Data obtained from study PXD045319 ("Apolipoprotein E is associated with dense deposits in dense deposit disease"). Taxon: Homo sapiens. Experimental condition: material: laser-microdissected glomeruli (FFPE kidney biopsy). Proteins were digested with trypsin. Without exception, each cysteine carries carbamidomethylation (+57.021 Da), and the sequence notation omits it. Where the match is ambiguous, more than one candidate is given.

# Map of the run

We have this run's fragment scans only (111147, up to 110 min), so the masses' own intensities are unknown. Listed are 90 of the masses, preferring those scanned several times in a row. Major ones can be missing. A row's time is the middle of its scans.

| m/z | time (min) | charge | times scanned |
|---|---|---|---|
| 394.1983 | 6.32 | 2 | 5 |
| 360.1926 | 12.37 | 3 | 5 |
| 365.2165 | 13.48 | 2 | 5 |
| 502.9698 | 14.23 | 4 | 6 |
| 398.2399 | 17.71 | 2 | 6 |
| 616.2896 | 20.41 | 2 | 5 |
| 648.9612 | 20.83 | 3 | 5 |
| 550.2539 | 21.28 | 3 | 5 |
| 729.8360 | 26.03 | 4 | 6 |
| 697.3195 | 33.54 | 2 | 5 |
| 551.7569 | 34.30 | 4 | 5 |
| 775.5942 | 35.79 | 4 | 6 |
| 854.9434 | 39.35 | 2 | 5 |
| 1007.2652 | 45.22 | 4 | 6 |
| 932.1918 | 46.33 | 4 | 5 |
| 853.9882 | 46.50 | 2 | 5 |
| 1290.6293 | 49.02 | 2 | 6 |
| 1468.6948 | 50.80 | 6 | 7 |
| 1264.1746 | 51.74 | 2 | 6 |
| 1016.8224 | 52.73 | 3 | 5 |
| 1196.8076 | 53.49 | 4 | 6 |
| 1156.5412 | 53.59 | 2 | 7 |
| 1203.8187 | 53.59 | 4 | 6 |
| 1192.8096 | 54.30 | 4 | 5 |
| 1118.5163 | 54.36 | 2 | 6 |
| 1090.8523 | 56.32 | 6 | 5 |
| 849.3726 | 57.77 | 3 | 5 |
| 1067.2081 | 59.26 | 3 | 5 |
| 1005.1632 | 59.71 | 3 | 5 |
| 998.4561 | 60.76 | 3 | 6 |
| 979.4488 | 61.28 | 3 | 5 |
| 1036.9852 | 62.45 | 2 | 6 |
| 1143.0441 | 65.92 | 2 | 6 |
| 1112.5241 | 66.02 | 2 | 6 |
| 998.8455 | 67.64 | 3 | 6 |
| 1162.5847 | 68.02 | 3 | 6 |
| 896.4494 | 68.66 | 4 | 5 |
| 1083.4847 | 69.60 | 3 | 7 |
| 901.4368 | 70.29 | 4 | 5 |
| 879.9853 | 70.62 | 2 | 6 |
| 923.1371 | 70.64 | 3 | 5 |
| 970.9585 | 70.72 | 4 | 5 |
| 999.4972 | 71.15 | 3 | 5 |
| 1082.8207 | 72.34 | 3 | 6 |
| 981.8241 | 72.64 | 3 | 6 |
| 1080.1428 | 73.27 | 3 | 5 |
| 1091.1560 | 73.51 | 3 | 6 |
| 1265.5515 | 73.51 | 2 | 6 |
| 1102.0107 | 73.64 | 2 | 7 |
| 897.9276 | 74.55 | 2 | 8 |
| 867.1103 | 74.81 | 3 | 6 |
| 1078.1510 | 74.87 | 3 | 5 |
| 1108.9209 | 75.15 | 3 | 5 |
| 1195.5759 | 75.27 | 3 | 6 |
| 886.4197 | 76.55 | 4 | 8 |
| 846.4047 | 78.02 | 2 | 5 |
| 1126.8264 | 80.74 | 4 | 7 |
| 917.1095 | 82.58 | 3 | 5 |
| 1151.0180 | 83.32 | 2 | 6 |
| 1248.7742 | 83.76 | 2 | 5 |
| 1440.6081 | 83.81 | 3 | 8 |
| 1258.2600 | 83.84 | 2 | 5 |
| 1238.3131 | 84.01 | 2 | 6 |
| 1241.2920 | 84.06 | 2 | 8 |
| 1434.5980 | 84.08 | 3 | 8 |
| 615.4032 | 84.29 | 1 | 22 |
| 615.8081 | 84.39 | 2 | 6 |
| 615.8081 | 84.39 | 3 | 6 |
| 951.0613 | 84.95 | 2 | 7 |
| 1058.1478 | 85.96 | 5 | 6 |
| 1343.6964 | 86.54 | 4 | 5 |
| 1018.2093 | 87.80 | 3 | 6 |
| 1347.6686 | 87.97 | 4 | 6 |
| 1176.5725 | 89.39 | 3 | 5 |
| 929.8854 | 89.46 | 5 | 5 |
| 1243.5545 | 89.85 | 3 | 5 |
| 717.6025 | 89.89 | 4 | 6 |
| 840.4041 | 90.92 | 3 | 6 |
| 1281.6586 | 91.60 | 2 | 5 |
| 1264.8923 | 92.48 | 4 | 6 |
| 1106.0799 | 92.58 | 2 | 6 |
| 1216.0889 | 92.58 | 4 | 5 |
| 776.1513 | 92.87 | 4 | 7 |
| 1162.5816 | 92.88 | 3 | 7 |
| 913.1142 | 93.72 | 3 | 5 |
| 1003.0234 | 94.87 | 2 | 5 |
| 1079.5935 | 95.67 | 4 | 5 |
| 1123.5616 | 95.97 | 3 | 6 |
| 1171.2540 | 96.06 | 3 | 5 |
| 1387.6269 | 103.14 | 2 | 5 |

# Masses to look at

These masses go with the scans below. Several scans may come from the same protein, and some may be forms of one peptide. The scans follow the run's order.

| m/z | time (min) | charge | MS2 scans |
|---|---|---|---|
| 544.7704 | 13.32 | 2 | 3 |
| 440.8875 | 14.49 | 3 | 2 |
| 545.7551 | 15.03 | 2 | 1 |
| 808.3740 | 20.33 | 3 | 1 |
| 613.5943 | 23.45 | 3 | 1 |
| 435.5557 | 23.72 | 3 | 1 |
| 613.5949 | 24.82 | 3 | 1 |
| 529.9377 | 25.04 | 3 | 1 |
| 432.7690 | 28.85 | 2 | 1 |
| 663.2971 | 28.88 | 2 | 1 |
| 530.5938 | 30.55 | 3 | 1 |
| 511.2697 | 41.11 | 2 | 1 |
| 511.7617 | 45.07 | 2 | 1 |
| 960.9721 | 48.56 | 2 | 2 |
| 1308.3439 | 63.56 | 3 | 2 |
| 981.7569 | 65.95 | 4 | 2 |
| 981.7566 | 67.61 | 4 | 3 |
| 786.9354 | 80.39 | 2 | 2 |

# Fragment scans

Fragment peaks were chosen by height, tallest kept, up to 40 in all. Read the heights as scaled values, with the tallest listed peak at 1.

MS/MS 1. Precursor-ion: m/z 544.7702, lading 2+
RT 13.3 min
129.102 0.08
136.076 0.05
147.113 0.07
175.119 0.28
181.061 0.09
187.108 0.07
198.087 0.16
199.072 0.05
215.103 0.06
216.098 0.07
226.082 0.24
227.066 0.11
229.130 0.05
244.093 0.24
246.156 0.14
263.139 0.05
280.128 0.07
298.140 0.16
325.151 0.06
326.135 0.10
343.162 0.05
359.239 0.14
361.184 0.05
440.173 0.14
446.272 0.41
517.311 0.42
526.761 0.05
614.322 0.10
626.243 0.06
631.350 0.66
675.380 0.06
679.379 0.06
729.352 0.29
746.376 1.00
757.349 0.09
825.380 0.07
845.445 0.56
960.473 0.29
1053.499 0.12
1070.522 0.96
Peptide: QDVDNASLAR, 99%
Protein: Vimentin (VIM, P08670)
Fragment annotation:
129.102 0.08 (?)
136.076 0.05 (?)
147.113 0.07 (?)
175.119 0.28 (y1)
181.061 0.09 (?)
187.108 0.07 (internal-DV-CO)
198.087 0.16 (?)
199.072 0.05 (?)
215.103 0.06 (internal-DV)
216.098 0.07 (a2)
226.082 0.24 (b2-H2O)
227.066 0.11 (b2-NH3)
229.130 0.05 (y2-NH3)
244.093 0.24 (b2)
246.156 0.14 (y2)
263.139 0.05 (?)
280.128 0.07 (?)
298.140 0.16 (?)
325.151 0.06 (b3-H2O)
326.135 0.10 (b3-NH3)
343.162 0.05 (b3)
359.239 0.14 (y3)
361.184 0.05 (?)
440.173 0.14 (b4-H2O)
446.272 0.41 (y4)
517.311 0.42 (y5)
526.761 0.05 (?)
614.322 0.10 (y6-NH3)
626.243 0.06 (b6-NH3)
631.350 0.66 (y6)
675.380 0.06 (?)
679.379 0.06 (?)
729.352 0.29 (y7-NH3)
746.376 1.00 (y7)
757.349 0.09 (?)
825.380 0.07 (b8-H2O)
845.445 0.56 (y8)
960.473 0.29 (y9)
1053.499 0.12 (?)
1070.522 0.96 (?)

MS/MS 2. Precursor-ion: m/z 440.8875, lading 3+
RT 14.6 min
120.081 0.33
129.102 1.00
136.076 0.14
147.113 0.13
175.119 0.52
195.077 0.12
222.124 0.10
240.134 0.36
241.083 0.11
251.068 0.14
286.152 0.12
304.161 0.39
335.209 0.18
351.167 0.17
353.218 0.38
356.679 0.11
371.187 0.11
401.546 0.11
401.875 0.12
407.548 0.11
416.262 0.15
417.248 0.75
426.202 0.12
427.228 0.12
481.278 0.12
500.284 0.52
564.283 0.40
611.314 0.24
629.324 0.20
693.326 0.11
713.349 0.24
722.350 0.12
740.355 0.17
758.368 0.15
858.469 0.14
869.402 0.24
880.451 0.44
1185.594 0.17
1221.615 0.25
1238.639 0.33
Peptide: EKLQEEM(ox)LQ(deam)R, 99%
Protein: Vimentin (VIM, P08670)
Fragment annotation:
120.081 0.33 (?)
129.102 1.00 (?)
136.076 0.14 (?)
147.113 0.13 (?)
175.119 0.52 (y1)
195.077 0.12 (?)
222.124 0.10 (?)
240.134 0.36 (b2-H2O)
241.083 0.11 (?)
251.068 0.14 (?)
286.152 0.12 (y2-H2O)
304.161 0.39 (y2)
335.209 0.18 (?)
351.167 0.17 (?)
353.218 0.38 (b3-H2O)
356.679 0.11 (?)
371.187 0.11 (?)
401.546 0.11 (?)
401.875 0.12 (?)
407.548 0.11 (?)
416.262 0.15 (?)
417.248 0.75 (y3)
426.202 0.12 (?)
427.228 0.12 (?)
481.278 0.12 (b4-H2O)
500.284 0.52 (y4-CH4SO)
564.283 0.40 (y4)
611.314 0.24 (b5-NH3)
629.324 0.20 (y5-CH4SO)
693.326 0.11 (y5)
713.349 0.24 (?)
722.350 0.12 (?)
740.355 0.17 (b6-NH3)
758.368 0.15 (y6-CH4SO)
858.469 0.14 (?)
869.402 0.24 (?)
880.451 0.44 (?)
1185.594 0.17 (?)
1221.615 0.25 (?)
1238.639 0.33 (?)

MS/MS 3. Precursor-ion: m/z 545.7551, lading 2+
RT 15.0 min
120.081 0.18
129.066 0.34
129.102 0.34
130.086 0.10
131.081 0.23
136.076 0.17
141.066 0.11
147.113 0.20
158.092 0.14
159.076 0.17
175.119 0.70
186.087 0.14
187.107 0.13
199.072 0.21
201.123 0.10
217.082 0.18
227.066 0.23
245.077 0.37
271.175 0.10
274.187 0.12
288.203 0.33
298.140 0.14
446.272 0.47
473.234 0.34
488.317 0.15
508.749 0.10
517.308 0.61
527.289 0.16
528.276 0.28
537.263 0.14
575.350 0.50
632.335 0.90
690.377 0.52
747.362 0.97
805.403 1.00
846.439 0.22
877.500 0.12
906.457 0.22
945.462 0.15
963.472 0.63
Against scan 1, the neutral mass is about 1.97 Da heavier. Shared peaks include scan 1's y1, y4 and y5.
Peptide: Q(deam)DVDN(deam)ASLAR, 95%
Protein: Vimentin (VIM, P08670)
Fragment annotation:
120.081 0.18 (?)
129.066 0.34 (?)
129.102 0.34 (?)
130.086 0.10 (?)
131.081 0.23 (?)
136.076 0.17 (?)
141.066 0.11 (?)
147.113 0.20 (?)
158.092 0.14 (y1-NH3)
159.076 0.17 (?)
175.119 0.70 (y1)
186.087 0.14 (?)
187.107 0.13 (?)
199.072 0.21 (?)
201.123 0.10 (?)
217.082 0.18 (a2)
227.066 0.23 (b2-H2O)
245.077 0.37 (b2)
271.175 0.10 (?)
274.187 0.12 (?)
288.203 0.33 (?)
298.140 0.14 (?)
446.272 0.47 (y4)
473.234 0.34 (?)
488.317 0.15 (?)
508.749 0.10 (?)
517.308 0.61 (y5)
527.289 0.16 (?)
528.276 0.28 (?)
537.263 0.14 (?)
575.350 0.50 (?)
632.335 0.90 (y6)
690.377 0.52 (?)
747.362 0.97 (y7)
805.403 1.00 (?)
846.439 0.22 (y8)
877.500 0.12 (?)
906.457 0.22 (?)
945.462 0.15 (?)
963.472 0.63 (?)

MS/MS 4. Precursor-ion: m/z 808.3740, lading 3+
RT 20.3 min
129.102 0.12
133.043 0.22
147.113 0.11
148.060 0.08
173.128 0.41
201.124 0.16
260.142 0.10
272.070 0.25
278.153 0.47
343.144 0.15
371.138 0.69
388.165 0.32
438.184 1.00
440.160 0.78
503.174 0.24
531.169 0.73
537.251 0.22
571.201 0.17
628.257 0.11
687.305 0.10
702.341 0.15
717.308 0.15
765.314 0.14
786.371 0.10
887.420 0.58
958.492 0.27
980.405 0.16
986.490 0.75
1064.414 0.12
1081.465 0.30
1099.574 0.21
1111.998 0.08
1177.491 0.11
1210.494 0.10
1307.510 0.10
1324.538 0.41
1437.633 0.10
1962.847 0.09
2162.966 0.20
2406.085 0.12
Peptide: TVETRDGQVINETSQHHDDLE, 99%
Protein: Vimentin (VIM, P08670)
Fragment annotation:
129.102 0.12 (?)
133.043 0.22 (?)
147.113 0.11 (?)
148.060 0.08 (y1)
173.128 0.41 (a2)
201.124 0.16 (b2)
260.142 0.10 (?)
272.070 0.25 (?)
278.153 0.47 (?)
343.144 0.15 (?)
371.138 0.69 (?)
388.165 0.32 (?)
438.184 1.00 (y7-H2O^2+)
440.160 0.78 (?)
503.174 0.24 (?)
531.169 0.73 (?)
537.251 0.22 (?)
571.201 0.17 (?)
628.257 0.11 (y5)
687.305 0.10 (?)
702.341 0.15 (b6)
717.308 0.15 (?)
765.314 0.14 (y6)
786.371 0.10 (?)
887.420 0.58 (b8)
958.492 0.27 (a9)
980.405 0.16 (y8)
986.490 0.75 (b9)
1064.414 0.12 (?)
1081.465 0.30 (?)
1099.574 0.21 (b10)
1111.998 0.08 (y19^2+)
1177.491 0.11 (?)
1210.494 0.10 (y10)
1307.510 0.10 (y11-NH3)
1324.538 0.41 (y11)
1437.633 0.10 (y12)
1962.847 0.09 (?)
2162.966 0.20 (b19)
2406.085 0.12 (?)

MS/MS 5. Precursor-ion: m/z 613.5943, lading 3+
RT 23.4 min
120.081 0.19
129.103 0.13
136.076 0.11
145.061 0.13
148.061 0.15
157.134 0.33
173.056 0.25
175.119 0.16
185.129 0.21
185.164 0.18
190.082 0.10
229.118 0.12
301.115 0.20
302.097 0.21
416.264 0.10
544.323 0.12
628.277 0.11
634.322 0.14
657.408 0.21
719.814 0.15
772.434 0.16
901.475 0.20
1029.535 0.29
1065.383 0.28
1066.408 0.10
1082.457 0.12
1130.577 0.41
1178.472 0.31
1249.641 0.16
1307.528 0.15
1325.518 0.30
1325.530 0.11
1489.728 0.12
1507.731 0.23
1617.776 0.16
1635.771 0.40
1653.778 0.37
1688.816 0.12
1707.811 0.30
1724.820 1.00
Peptide: DGQ(deam)VIN(deam)ETSQHHDDLE, 50% / DGQ(deam)VINETSQ(deam)HHDDLE, 20% / none of these, 30%
Protein: Vimentin (VIM, P08670), if the peptide is right
Fragment annotation under the best match:
120.081 0.19 (?)
129.103 0.13 (?)
136.076 0.11 (?)
145.061 0.13 (a2)
148.061 0.15 (y1)
157.134 0.33 (?)
173.056 0.25 (b2)
175.119 0.16 (?)
185.129 0.21 (?)
185.164 0.18 (?)
190.082 0.10 (?)
229.118 0.12 (?)
301.115 0.20 (?)
302.097 0.21 (b3)
416.264 0.10 (?)
544.323 0.12 (?)
628.277 0.11 (?)
634.322 0.14 (?)
657.408 0.21 (?)
719.814 0.15 (y12^2+)
772.434 0.16 (?)
901.475 0.20 (?)
1029.535 0.29 (?)
1065.383 0.28 (?)
1066.408 0.10 (?)
1082.457 0.12 (?)
1130.577 0.41 (?)
1178.472 0.31 (?)
1249.641 0.16 (?)
1307.528 0.15 (y11-H2O)
1325.518 0.30 (y11)
1325.530 0.11 (?)
1489.728 0.12 (?)
1507.731 0.23 (?)
1617.776 0.16 (?)
1635.771 0.40 (?)
1653.778 0.37 (?)
1688.816 0.12 (?)
1707.811 0.30 (?)
1724.820 1.00 (?)

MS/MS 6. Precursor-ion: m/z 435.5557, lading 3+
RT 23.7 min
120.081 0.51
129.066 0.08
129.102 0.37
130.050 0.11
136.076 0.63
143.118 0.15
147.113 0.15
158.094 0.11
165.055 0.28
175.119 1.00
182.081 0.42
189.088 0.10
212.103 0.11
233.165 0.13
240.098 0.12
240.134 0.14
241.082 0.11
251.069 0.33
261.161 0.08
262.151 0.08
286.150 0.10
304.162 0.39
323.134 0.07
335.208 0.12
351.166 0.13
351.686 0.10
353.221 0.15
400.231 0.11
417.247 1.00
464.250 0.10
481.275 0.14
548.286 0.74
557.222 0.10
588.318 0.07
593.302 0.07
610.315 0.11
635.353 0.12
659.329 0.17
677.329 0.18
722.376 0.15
Relative to scan 2, this peptide measures about 16.00 Da lighter. The peaks in common include scan 2's y1, y2 and y3. Shifted by that mass: that scan's y4 to 548.286, y5 to 677.329.
Peptide: EKLQEEMLQ(deam)R, 99%
Protein: Vimentin (VIM, P08670)
Fragment annotation:
120.081 0.51 (?)
129.066 0.08 (?)
129.102 0.37 (?)
130.050 0.11 (?)
136.076 0.63 (?)
143.118 0.15 (?)
147.113 0.15 (?)
158.094 0.11 (y1-NH3)
165.055 0.28 (?)
175.119 1.00 (y1)
182.081 0.42 (?)
189.088 0.10 (?)
212.103 0.11 (?)
233.165 0.13 (?)
240.098 0.12 (?)
240.134 0.14 (b2-H2O)
241.082 0.11 (?)
251.069 0.33 (?)
261.161 0.08 (?)
262.151 0.08 (?)
286.150 0.10 (y2-H2O)
304.162 0.39 (y2)
323.134 0.07 (?)
335.208 0.12 (?)
351.166 0.13 (?)
351.686 0.10 (?)
353.221 0.15 (b3-H2O)
400.231 0.11 (?)
417.247 1.00 (y3)
464.250 0.10 (?)
481.275 0.14 (b4-H2O)
548.286 0.74 (y4)
557.222 0.10 (?)
588.318 0.07 (?)
593.302 0.07 (?)
610.315 0.11 (b5-H2O)
635.353 0.12 (?)
659.329 0.17 (?)
677.329 0.18 (y5)
722.376 0.15 (?)

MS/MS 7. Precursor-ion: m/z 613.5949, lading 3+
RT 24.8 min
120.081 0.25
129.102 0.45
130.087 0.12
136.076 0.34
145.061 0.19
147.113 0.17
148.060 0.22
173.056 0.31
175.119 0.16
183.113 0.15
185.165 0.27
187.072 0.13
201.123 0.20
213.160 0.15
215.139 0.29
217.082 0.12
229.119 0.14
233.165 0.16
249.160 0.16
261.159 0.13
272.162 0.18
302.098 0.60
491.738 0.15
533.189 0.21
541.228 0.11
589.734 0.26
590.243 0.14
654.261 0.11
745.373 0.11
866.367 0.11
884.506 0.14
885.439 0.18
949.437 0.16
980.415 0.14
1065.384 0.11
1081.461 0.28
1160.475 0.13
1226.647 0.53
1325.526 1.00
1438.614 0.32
Peptide: DGQ(deam)VIN(deam)ETSQHHDDLE, 80% / none of these, 20%
Protein: Vimentin (VIM, P08670), if the peptide is right
Fragment annotation:
120.081 0.25 (?)
129.102 0.45 (?)
130.087 0.12 (?)
136.076 0.34 (?)
145.061 0.19 (a2)
147.113 0.17 (?)
148.060 0.22 (y1)
173.056 0.31 (b2)
175.119 0.16 (?)
183.113 0.15 (?)
185.165 0.27 (?)
187.072 0.13 (?)
201.123 0.20 (?)
213.160 0.15 (?)
215.139 0.29 (?)
217.082 0.12 (?)
229.119 0.14 (?)
233.165 0.16 (?)
249.160 0.16 (?)
261.159 0.13 (?)
272.162 0.18 (?)
302.098 0.60 (b3)
491.738 0.15 (?)
533.189 0.21 (?)
541.228 0.11 (y9^2+)
589.734 0.26 (?)
590.243 0.14 (?)
654.261 0.11 (y11-H2O^2+)
745.373 0.11 (?)
866.367 0.11 (?)
884.506 0.14 (?)
885.439 0.18 (?)
949.437 0.16 (?)
980.415 0.14 (y8)
1065.384 0.11 (?)
1081.461 0.28 (y9)
1160.475 0.13 (?)
1226.647 0.53 (?)
1325.526 1.00 (y11)
1438.614 0.32 (y12)

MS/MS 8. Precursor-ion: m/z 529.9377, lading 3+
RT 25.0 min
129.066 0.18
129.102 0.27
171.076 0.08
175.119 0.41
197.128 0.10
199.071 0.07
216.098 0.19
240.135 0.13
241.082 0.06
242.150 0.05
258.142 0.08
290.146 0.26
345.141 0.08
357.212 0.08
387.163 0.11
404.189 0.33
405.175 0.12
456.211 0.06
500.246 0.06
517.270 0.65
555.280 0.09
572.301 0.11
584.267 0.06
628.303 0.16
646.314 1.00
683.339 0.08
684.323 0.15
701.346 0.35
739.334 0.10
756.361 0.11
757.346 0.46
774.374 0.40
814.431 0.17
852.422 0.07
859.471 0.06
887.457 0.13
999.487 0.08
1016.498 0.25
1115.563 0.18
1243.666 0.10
Peptide: TNEKVELQELNDR, 99%
Protein: Vimentin (VIM, P08670) (or a close relative)
Fragment annotation:
129.066 0.18 (?)
129.102 0.27 (?)
171.076 0.08 (?)
175.119 0.41 (y1)
197.128 0.10 (?)
199.071 0.07 (b2-NH3)
216.098 0.19 (b2)
240.135 0.13 (?)
241.082 0.06 (?)
242.150 0.05 (internal-LQ)
258.142 0.08 (?)
290.146 0.26 (y2)
345.141 0.08 (b3)
357.212 0.08 (internal-EKV)
387.163 0.11 (y3-NH3)
404.189 0.33 (y3)
405.175 0.12 (?)
456.211 0.06 (b4-NH3)
500.246 0.06 (y4-NH3)
517.270 0.65 (y4)
555.280 0.09 (b5-NH3)
572.301 0.11 (b5)
584.267 0.06 (?)
628.303 0.16 (y5-H2O)
646.314 1.00 (y5)
683.339 0.08 (b6-H2O)
684.323 0.15 (b6-NH3)
701.346 0.35 (b6)
739.334 0.10 (?)
756.361 0.11 (y6-H2O)
757.346 0.46 (y6-NH3)
774.374 0.40 (y6)
814.431 0.17 (b7)
852.422 0.07 (?)
859.471 0.06 (?)
887.457 0.13 (y7)
999.487 0.08 (?)
1016.498 0.25 (y8)
1115.563 0.18 (y9)
1243.666 0.10 (y10)

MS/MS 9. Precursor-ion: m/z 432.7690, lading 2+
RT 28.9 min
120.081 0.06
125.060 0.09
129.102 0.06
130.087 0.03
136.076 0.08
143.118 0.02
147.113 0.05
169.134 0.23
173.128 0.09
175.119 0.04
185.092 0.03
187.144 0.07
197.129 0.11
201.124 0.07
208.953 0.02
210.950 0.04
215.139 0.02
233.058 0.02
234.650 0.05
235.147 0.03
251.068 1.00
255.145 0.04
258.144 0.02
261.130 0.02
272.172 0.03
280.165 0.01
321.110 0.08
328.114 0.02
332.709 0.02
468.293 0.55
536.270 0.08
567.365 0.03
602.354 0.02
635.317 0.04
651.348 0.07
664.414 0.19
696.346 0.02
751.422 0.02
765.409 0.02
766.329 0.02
Peptide: LSPVPVPR, 99%
Protein: RNA-binding protein Raly (RALY, Q9UKM9)
Fragment annotation:
120.081 0.06 (?)
125.060 0.09 (?)
129.102 0.06 (?)
130.087 0.03 (?)
136.076 0.08 (?)
143.118 0.02 (?)
147.113 0.05 (?)
169.134 0.23 (?)
173.128 0.09 (a2)
175.119 0.04 (y1)
185.092 0.03 (?)
187.144 0.07 (?)
197.129 0.11 (?)
201.124 0.07 (b2)
208.953 0.02 (?)
210.950 0.04 (?)
215.139 0.02 (?)
233.058 0.02 (?)
234.650 0.05 (y4^2+)
235.147 0.03 (?)
251.068 1.00 (?)
255.145 0.04 (y2-NH3)
258.144 0.02 (?)
261.130 0.02 (?)
272.172 0.03 (y2)
280.165 0.01 (b3-H2O)
321.110 0.08 (?)
328.114 0.02 (?)
332.709 0.02 (y6^2+)
468.293 0.55 (y4)
536.270 0.08 (?)
567.365 0.03 (y5)
602.354 0.02 (?)
635.317 0.04 (?)
651.348 0.07 (?)
664.414 0.19 (y6)
696.346 0.02 (?)
751.422 0.02 (?)
765.409 0.02 (?)
766.329 0.02 (?)

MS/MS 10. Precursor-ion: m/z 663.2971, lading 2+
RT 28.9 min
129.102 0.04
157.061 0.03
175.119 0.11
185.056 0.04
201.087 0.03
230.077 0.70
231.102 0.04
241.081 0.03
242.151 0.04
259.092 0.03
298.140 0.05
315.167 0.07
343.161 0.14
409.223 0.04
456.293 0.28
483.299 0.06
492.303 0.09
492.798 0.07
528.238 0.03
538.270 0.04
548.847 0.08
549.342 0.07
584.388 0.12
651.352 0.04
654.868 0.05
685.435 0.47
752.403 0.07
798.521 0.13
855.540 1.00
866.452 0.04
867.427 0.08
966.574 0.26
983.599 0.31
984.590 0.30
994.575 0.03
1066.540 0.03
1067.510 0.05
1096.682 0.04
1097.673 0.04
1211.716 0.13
Peptide: EEAEN(deam)TLQ(deam)SFR, 90%
Protein: Vimentin (VIM, P08670)
Fragment annotation:
129.102 0.04 (?)
157.061 0.03 (?)
175.119 0.11 (y1)
185.056 0.04 (?)
201.087 0.03 (?)
230.077 0.70 (?)
231.102 0.04 (a2)
241.081 0.03 (b2-H2O)
242.151 0.04 (?)
259.092 0.03 (b2)
298.140 0.05 (?)
315.167 0.07 (?)
343.161 0.14 (?)
409.223 0.04 (y3)
456.293 0.28 (?)
483.299 0.06 (?)
492.303 0.09 (?)
492.798 0.07 (?)
528.238 0.03 (?)
538.270 0.04 (y4)
548.847 0.08 (?)
549.342 0.07 (?)
584.388 0.12 (?)
651.352 0.04 (y5)
654.868 0.05 (?)
685.435 0.47 (?)
752.403 0.07 (y6)
798.521 0.13 (?)
855.540 1.00 (?)
866.452 0.04 (?)
867.427 0.08 (y7)
966.574 0.26 (?)
983.599 0.31 (?)
984.590 0.30 (?)
994.575 0.03 (?)
1066.540 0.03 (?)
1067.510 0.05 (y9)
1096.682 0.04 (?)
1097.673 0.04 (?)
1211.716 0.13 (?)

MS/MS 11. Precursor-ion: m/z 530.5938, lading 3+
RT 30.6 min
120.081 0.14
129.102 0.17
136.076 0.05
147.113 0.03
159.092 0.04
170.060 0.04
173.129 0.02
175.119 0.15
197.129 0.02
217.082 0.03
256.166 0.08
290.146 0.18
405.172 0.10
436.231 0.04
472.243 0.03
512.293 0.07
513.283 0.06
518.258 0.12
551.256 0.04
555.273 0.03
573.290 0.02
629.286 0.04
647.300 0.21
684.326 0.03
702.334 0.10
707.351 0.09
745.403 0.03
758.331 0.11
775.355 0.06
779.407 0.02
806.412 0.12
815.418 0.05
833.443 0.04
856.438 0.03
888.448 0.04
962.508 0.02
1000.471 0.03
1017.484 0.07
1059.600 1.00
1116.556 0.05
Peptide: TN(deam)EKVELQELN(deam)DR, 98%
Protein: Vimentin (VIM, P08670) (or a close relative)
Fragment annotation:
120.081 0.14 (?)
129.102 0.17 (?)
136.076 0.05 (?)
147.113 0.03 (?)
159.092 0.04 (?)
170.060 0.04 (?)
173.129 0.02 (?)
175.119 0.15 (y1)
197.129 0.02 (?)
217.082 0.03 (b2)
256.166 0.08 (?)
290.146 0.18 (y2)
405.172 0.10 (y3)
436.231 0.04 (?)
472.243 0.03 (b8^2+)
512.293 0.07 (?)
513.283 0.06 (?)
518.258 0.12 (y4)
551.256 0.04 (?)
555.273 0.03 (b5-H2O)
573.290 0.02 (b5)
629.286 0.04 (y5-H2O)
647.300 0.21 (y5)
684.326 0.03 (b6-H2O)
702.334 0.10 (b6)
707.351 0.09 (?)
745.403 0.03 (?)
758.331 0.11 (y6-NH3)
775.355 0.06 (y6)
779.407 0.02 (?)
806.412 0.12 (?)
815.418 0.05 (b7)
833.443 0.04 (?)
856.438 0.03 (?)
888.448 0.04 (y7)
962.508 0.02 (?)
1000.471 0.03 (y8-NH3)
1017.484 0.07 (y8)
1059.600 1.00 (?)
1116.556 0.05 (y9)

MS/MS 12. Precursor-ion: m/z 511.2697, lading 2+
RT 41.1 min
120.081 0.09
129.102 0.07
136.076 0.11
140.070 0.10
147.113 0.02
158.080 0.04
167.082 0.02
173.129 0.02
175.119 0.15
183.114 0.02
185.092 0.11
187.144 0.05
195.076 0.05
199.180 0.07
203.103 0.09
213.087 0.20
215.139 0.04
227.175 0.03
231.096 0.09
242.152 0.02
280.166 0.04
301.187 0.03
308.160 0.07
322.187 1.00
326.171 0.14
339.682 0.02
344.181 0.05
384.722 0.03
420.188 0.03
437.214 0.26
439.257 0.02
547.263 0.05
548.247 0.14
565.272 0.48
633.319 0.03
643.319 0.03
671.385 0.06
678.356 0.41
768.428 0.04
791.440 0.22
Peptide: ETLLQDFR, 99%
Protein: Protein AMBP (AMBP, P02760)
Fragment annotation:
120.081 0.09 (F immonium)
129.102 0.07 (?)
136.076 0.11 (?)
140.070 0.10 (?)
147.113 0.02 (?)
158.080 0.04 (?)
167.082 0.02 (?)
173.129 0.02 (?)
175.119 0.15 (y1)
183.114 0.02 (?)
185.092 0.11 (?)
187.144 0.05 (internal-TL-CO)
195.076 0.05 (?)
199.180 0.07 (internal-LL-CO)
203.103 0.09 (a2)
213.087 0.20 (b2-H2O)
215.139 0.04 (internal-TL)
227.175 0.03 (internal-LL)
231.096 0.09 (b2)
242.152 0.02 (internal-LQ)
280.166 0.04 (?)
301.187 0.03 (?)
308.160 0.07 (?)
322.187 1.00 (y2)
326.171 0.14 (b3-H2O)
339.682 0.02 (y5^2+)
344.181 0.05 (b3)
384.722 0.03 (?)
420.188 0.03 (y3-NH3)
437.214 0.26 (y3)
439.257 0.02 (b4-H2O)
547.263 0.05 (y4-H2O)
548.247 0.14 (y4-NH3)
565.272 0.48 (y4)
633.319 0.03 (?)
643.319 0.03 (?)
671.385 0.06 (?)
678.356 0.41 (y5)
768.428 0.04 (?)
791.440 0.22 (y6)

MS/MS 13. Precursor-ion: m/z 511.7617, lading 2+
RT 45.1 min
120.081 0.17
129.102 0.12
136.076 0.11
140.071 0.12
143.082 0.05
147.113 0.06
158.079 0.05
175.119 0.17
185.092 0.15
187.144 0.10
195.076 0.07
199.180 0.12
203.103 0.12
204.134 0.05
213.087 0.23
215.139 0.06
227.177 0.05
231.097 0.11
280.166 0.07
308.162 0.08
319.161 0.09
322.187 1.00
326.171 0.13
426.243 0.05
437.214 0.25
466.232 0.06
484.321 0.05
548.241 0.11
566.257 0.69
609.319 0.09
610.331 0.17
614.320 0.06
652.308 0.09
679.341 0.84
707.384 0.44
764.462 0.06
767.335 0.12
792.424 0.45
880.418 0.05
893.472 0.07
Compared with scan 12, this peptide measures about 0.98 Da heavier. Recurring here: that scan's b2, y1, y2 and y3. Shifted by that mass: scan 12's y4 to 566.257, y5 to 679.341, y6 to 792.424.
Peptide: ETLLQ(deam)DFR, 99%
Protein: Protein AMBP (AMBP, P02760)
Fragment annotation:
120.081 0.17 (F immonium)
129.102 0.12 (?)
136.076 0.11 (?)
140.071 0.12 (?)
143.082 0.05 (?)
147.113 0.06 (?)
158.079 0.05 (?)
175.119 0.17 (y1)
185.092 0.15 (?)
187.144 0.10 (internal-TL-CO)
195.076 0.07 (?)
199.180 0.12 (internal-LL-CO)
203.103 0.12 (a2)
204.134 0.05 (?)
213.087 0.23 (b2-H2O)
215.139 0.06 (internal-TL)
227.177 0.05 (internal-LL)
231.097 0.11 (b2)
280.166 0.07 (?)
308.162 0.08 (?)
319.161 0.09 (?)
322.187 1.00 (y2)
326.171 0.13 (b3-H2O)
426.243 0.05 (?)
437.214 0.25 (y3)
466.232 0.06 (?)
484.321 0.05 (?)
548.241 0.11 (y4-H2O)
566.257 0.69 (y4)
609.319 0.09 (?)
610.331 0.17 (?)
614.320 0.06 (?)
652.308 0.09 (?)
679.341 0.84 (y5)
707.384 0.44 (?)
764.462 0.06 (?)
767.335 0.12 (?)
792.424 0.45 (y6)
880.418 0.05 (?)
893.472 0.07 (y7)

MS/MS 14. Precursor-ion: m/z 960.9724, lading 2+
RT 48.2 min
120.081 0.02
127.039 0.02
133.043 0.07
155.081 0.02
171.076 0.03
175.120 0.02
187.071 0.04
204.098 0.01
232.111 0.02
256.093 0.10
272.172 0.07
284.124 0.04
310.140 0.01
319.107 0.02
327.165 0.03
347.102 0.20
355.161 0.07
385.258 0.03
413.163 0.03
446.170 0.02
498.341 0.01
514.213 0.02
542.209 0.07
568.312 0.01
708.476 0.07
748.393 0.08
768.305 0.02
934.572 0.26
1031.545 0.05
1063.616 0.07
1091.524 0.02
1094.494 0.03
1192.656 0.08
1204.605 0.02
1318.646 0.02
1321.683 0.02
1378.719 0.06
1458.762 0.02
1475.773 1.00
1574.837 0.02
Peptide: GECVPGEQ(deam)EPEPILIPR, 99%
Protein: Protein AMBP (AMBP, P02760)
Fragment annotation:
120.081 0.02 (?)
127.039 0.02 (?)
133.043 0.07 (C(cam) immonium)
155.081 0.02 (internal-PG)
171.076 0.03 (?)
175.120 0.02 (y1)
187.071 0.04 (b2)
204.098 0.01 (?)
232.111 0.02 (?)
256.093 0.10 (?)
272.172 0.07 (y2)
284.124 0.04 (internal-PGE)
310.140 0.01 (?)
319.107 0.02 (a3)
327.165 0.03 (?)
347.102 0.20 (b3)
355.161 0.07 (?)
385.258 0.03 (y3)
413.163 0.03 (internal-PGEQ(deam))
446.170 0.02 (b4)
498.341 0.01 (y4)
514.213 0.02 (?)
542.209 0.07 (internal-PGEQ(deam)E)
568.312 0.01 (?)
708.476 0.07 (y6)
748.393 0.08 (?)
768.305 0.02 (?)
934.572 0.26 (y8)
1031.545 0.05 (?)
1063.616 0.07 (y9)
1091.524 0.02 (?)
1094.494 0.03 (?)
1192.656 0.08 (y10)
1204.605 0.02 (?)
1318.646 0.02 (?)
1321.683 0.02 (?)
1378.719 0.06 (y12)
1458.762 0.02 (?)
1475.773 1.00 (y13)
1574.837 0.02 (y14)

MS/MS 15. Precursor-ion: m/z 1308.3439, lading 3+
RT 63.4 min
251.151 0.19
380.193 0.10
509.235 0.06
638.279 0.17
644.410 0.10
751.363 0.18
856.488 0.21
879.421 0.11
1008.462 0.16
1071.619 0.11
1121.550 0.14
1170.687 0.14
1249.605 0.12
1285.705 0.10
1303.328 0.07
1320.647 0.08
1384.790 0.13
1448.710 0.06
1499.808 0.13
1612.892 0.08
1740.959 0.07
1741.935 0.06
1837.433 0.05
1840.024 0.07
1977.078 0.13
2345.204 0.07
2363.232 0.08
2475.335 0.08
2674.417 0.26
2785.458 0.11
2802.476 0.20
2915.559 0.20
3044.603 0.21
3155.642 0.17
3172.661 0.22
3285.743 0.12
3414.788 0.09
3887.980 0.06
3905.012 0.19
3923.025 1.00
Peptide: LHEEEIQELQAQIQEQHVQIDVDVSKPDLTAALR, 99%
Protein: Vimentin (VIM, P08670)
Fragment annotation:
251.151 0.19 (b2)
380.193 0.10 (b3)
509.235 0.06 (b4)
638.279 0.17 (b5)
644.410 0.10 (y6)
751.363 0.18 (b6)
856.488 0.21 (y8)
879.421 0.11 (b7)
1008.462 0.16 (b8)
1071.619 0.11 (y10)
1121.550 0.14 (b9)
1170.687 0.14 (y11)
1249.605 0.12 (b10)
1285.705 0.10 (y12)
1303.328 0.07 (?)
1320.647 0.08 (b11)
1384.790 0.13 (y13)
1448.710 0.06 (b12)
1499.808 0.13 (y14)
1612.892 0.08 (y15)
1740.959 0.07 (y16)
1741.935 0.06 (?)
1837.433 0.05 (?)
1840.024 0.07 (y17)
1977.078 0.13 (y18)
2345.204 0.07 (y21-NH3)
2363.232 0.08 (?)
2475.335 0.08 (y22)
2674.417 0.26 (y24)
2785.458 0.11 (y25-NH3)
2802.476 0.20 (y25)
2915.559 0.20 (y26)
3044.603 0.21 (y27)
3155.642 0.17 (y28-NH3)
3172.661 0.22 (y28)
3285.743 0.12 (y29)
3414.788 0.09 (y30)
3887.980 0.06 (?)
3905.012 0.19 (?)
3923.025 1.00 (precursor)

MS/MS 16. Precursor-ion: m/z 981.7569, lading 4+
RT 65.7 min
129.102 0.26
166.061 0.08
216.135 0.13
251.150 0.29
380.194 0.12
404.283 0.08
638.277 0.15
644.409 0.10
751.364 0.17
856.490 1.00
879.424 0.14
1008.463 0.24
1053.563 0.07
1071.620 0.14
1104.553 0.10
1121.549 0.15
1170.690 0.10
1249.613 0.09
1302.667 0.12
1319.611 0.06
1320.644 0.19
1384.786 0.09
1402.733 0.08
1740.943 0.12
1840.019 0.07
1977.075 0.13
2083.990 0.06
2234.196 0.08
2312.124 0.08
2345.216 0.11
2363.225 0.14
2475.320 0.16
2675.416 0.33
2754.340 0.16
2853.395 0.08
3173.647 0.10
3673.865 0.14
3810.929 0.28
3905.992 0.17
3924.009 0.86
Against scan 15, the neutral mass is about 0.99 Da heavier. Recurring here: that scan's y6, y8, y10, y11, y13, y16, y17 and y18. Moved by the same mass: scan 15's y24 to 2675.416, y28 to 3173.647.
Peptide: LHEEEIQELQAQIQEQ(deam)HVQIDVDVSKPDLTAALR, 70% / LHEEEIQELQAQIQ(deam)EQHVQIDVDVSKPDLTAALR, 10% / LHEEEIQELQAQ(deam)IQEQHVQIDVDVSKPDLTAALR, 10%
Protein: Vimentin (VIM, P08670)
Fragment annotation under the best match:
129.102 0.26 (?)
166.061 0.08 (?)
216.135 0.13 (internal-SK)
251.150 0.29 (b2)
380.194 0.12 (b3)
404.283 0.08 (?)
638.277 0.15 (b5)
644.409 0.10 (y6)
751.364 0.17 (b6)
856.490 1.00 (y8)
879.424 0.14 (b7)
1008.463 0.24 (b8)
1053.563 0.07 (y19^2+)
1071.620 0.14 (y10)
1104.553 0.10 (?)
1121.549 0.15 (b9)
1170.690 0.10 (y11)
1249.613 0.09 (b10)
1302.667 0.12 (?)
1319.611 0.06 (?)
1320.644 0.19 (b11)
1384.786 0.09 (y13)
1402.733 0.08 (?)
1740.943 0.12 (y16)
1840.019 0.07 (y17)
1977.075 0.13 (y18)
2083.990 0.06 (?)
2234.196 0.08 (?)
2312.124 0.08 (b19)
2345.216 0.11 (y21-H2O)
2363.225 0.14 (y21)
2475.320 0.16 (?)
2675.416 0.33 (y24)
2754.340 0.16 (b23)
2853.395 0.08 (b24)
3173.647 0.10 (y28)
3673.865 0.14 (y32)
3810.929 0.28 (y33)
3905.992 0.17 (?)
3924.009 0.86 (precursor)

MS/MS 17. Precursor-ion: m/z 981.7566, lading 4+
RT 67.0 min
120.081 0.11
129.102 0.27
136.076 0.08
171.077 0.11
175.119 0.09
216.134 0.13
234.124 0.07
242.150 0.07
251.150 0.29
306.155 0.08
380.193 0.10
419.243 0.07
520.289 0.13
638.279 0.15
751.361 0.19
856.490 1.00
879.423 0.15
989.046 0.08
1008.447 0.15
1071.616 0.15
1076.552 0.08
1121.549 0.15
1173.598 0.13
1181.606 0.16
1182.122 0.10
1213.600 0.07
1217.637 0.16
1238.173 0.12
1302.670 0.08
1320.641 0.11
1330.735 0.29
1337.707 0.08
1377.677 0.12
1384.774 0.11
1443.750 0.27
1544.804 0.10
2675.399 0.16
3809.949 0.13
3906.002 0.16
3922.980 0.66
Peptide: LHEEEIQELQAQ(deam)IQEQHVQIDVDVSKPDLTAALR, 40% / LHEEEIQELQAQIQEQHVQIDVDVSKPDLTAALR at M+1, 20% / LHEEEIQELQAQIQ(deam)EQHVQIDVDVSKPDLTAALR, 15% / LHEEEIQELQAQIQEQ(deam)HVQIDVDVSKPDLTAALR, 10%
Protein: Vimentin (VIM, P08670)
Fragment annotation under the best match:
120.081 0.11 (?)
129.102 0.27 (?)
136.076 0.08 (?)
171.077 0.11 (?)
175.119 0.09 (y1)
216.134 0.13 (internal-SK)
234.124 0.07 (?)
242.150 0.07 (internal-IQ)
251.150 0.29 (b2)
306.155 0.08 (?)
380.193 0.10 (b3)
419.243 0.07 (?)
520.289 0.13 (?)
638.279 0.15 (b5)
751.361 0.19 (b6)
856.490 1.00 (y8)
879.423 0.15 (b7)
989.046 0.08 (y18^2+)
1008.447 0.15 (?)
1071.616 0.15 (y10)
1076.552 0.08 (?)
1121.549 0.15 (b9)
1173.598 0.13 (?)
1181.606 0.16 (?)
1182.122 0.10 (?)
1213.600 0.07 (?)
1217.637 0.16 (?)
1238.173 0.12 (y22^2+)
1302.670 0.08 (y23^2+)
1320.641 0.11 (b11)
1330.735 0.29 (?)
1337.707 0.08 (?)
1377.677 0.12 (b23^2+)
1384.774 0.11 (y13)
1443.750 0.27 (?)
1544.804 0.10 (?)
2675.399 0.16 (y24)
3809.949 0.13 (?)
3906.002 0.16 (?)
3922.980 0.66 (?)

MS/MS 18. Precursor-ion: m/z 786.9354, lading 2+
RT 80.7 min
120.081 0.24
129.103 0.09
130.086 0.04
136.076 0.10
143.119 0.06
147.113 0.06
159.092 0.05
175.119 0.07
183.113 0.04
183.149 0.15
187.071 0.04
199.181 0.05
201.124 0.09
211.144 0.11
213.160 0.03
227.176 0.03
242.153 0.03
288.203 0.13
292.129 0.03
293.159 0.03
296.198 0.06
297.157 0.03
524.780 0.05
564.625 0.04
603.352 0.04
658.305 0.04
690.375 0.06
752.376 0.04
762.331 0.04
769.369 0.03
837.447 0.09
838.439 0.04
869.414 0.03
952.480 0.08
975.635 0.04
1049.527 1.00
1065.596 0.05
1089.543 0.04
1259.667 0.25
Peptide: ISLPLPN(deam)FSSLN(deam)LR, 98%
Protein: Vimentin (VIM, P08670)
Fragment annotation:
120.081 0.24 (F immonium)
129.103 0.09 (?)
130.086 0.04 (?)
136.076 0.10 (?)
143.119 0.06 (?)
147.113 0.06 (?)
159.092 0.05 (?)
175.119 0.07 (y1)
183.113 0.04 (b2-H2O)
183.149 0.15 (internal-LP-CO)
187.071 0.04 (?)
199.181 0.05 (?)
201.124 0.09 (b2)
211.144 0.11 (internal-LP)
213.160 0.03 (?)
227.176 0.03 (?)
242.153 0.03 (?)
288.203 0.13 (y2)
292.129 0.03 (?)
293.159 0.03 (?)
296.198 0.06 (b3-H2O)
297.157 0.03 (?)
524.780 0.05 (?)
564.625 0.04 (?)
603.352 0.04 (y5)
658.305 0.04 (?)
690.375 0.06 (y6)
752.376 0.04 (?)
762.331 0.04 (?)
769.369 0.03 (?)
837.447 0.09 (y7)
838.439 0.04 (?)
869.414 0.03 (?)
952.480 0.08 (y8)
975.635 0.04 (?)
1049.527 1.00 (y9)
1065.596 0.05 (?)
1089.543 0.04 (?)
1259.667 0.25 (y11)

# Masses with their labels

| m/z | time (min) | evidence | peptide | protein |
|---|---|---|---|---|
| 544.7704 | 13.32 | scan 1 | QDVDNASLAR | VIM |
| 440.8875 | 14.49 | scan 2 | EKLQEEM(ox)LQ(deam)R | VIM |
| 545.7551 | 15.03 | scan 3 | Q(deam)DVDN(deam)ASLAR | VIM |
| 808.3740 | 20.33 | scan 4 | TVETRDGQVINETSQHHDDLE | VIM |
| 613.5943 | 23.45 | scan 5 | DGQ(deam)VIN(deam)ETSQHHDDLE (only a guess) | VIM, if the peptide is right |
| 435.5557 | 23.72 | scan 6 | EKLQEEMLQ(deam)R | VIM |
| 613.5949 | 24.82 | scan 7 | DGQ(deam)VIN(deam)ETSQHHDDLE (uncertain) | VIM, if the peptide is right |
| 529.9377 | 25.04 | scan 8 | TNEKVELQELNDR | VIM (or a close relative) |
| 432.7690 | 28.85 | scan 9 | LSPVPVPR | RALY |
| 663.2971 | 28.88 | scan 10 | EEAEN(deam)TLQ(deam)SFR | VIM |
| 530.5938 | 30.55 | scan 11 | TN(deam)EKVELQELN(deam)DR | VIM (or a close relative) |
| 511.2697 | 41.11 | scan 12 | ETLLQDFR | AMBP |
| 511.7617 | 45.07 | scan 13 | ETLLQ(deam)DFR | AMBP |
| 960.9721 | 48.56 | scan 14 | GECVPGEQ(deam)EPEPILIPR | AMBP |
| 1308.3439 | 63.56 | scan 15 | LHEEEIQELQAQIQEQHVQIDVDVSKPDLTAALR | VIM |
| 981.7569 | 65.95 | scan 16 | LHEEEIQELQAQIQEQ(deam)HVQIDVDVSKPDLTAALR (site uncertain) | VIM |
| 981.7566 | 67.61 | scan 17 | LHEEEIQELQAQ(deam)IQEQHVQIDVDVSKPDLTAALR (modification uncertain) | VIM |
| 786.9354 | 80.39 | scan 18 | ISLPLPN(deam)FSSLN(deam)LR | VIM |

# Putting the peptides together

- Scans 1, 2, 3, 4, 6, 8, 10, 11, 15, 16, 17 and 18: 7 peptides of Vimentin (VIM, P08670). These scans cover residues 101-113, 187-217, 237-270, 411-424 and 446-466 of its 466 residues. 1 of the peptides could also come from a close relative. Scans 5 and 7 may belong here too.
- Scans 12, 13 and 14: 2 peptides of Protein AMBP (AMBP, P02760). These scans cover residues 159-166 and 186-202 of its 352 residues.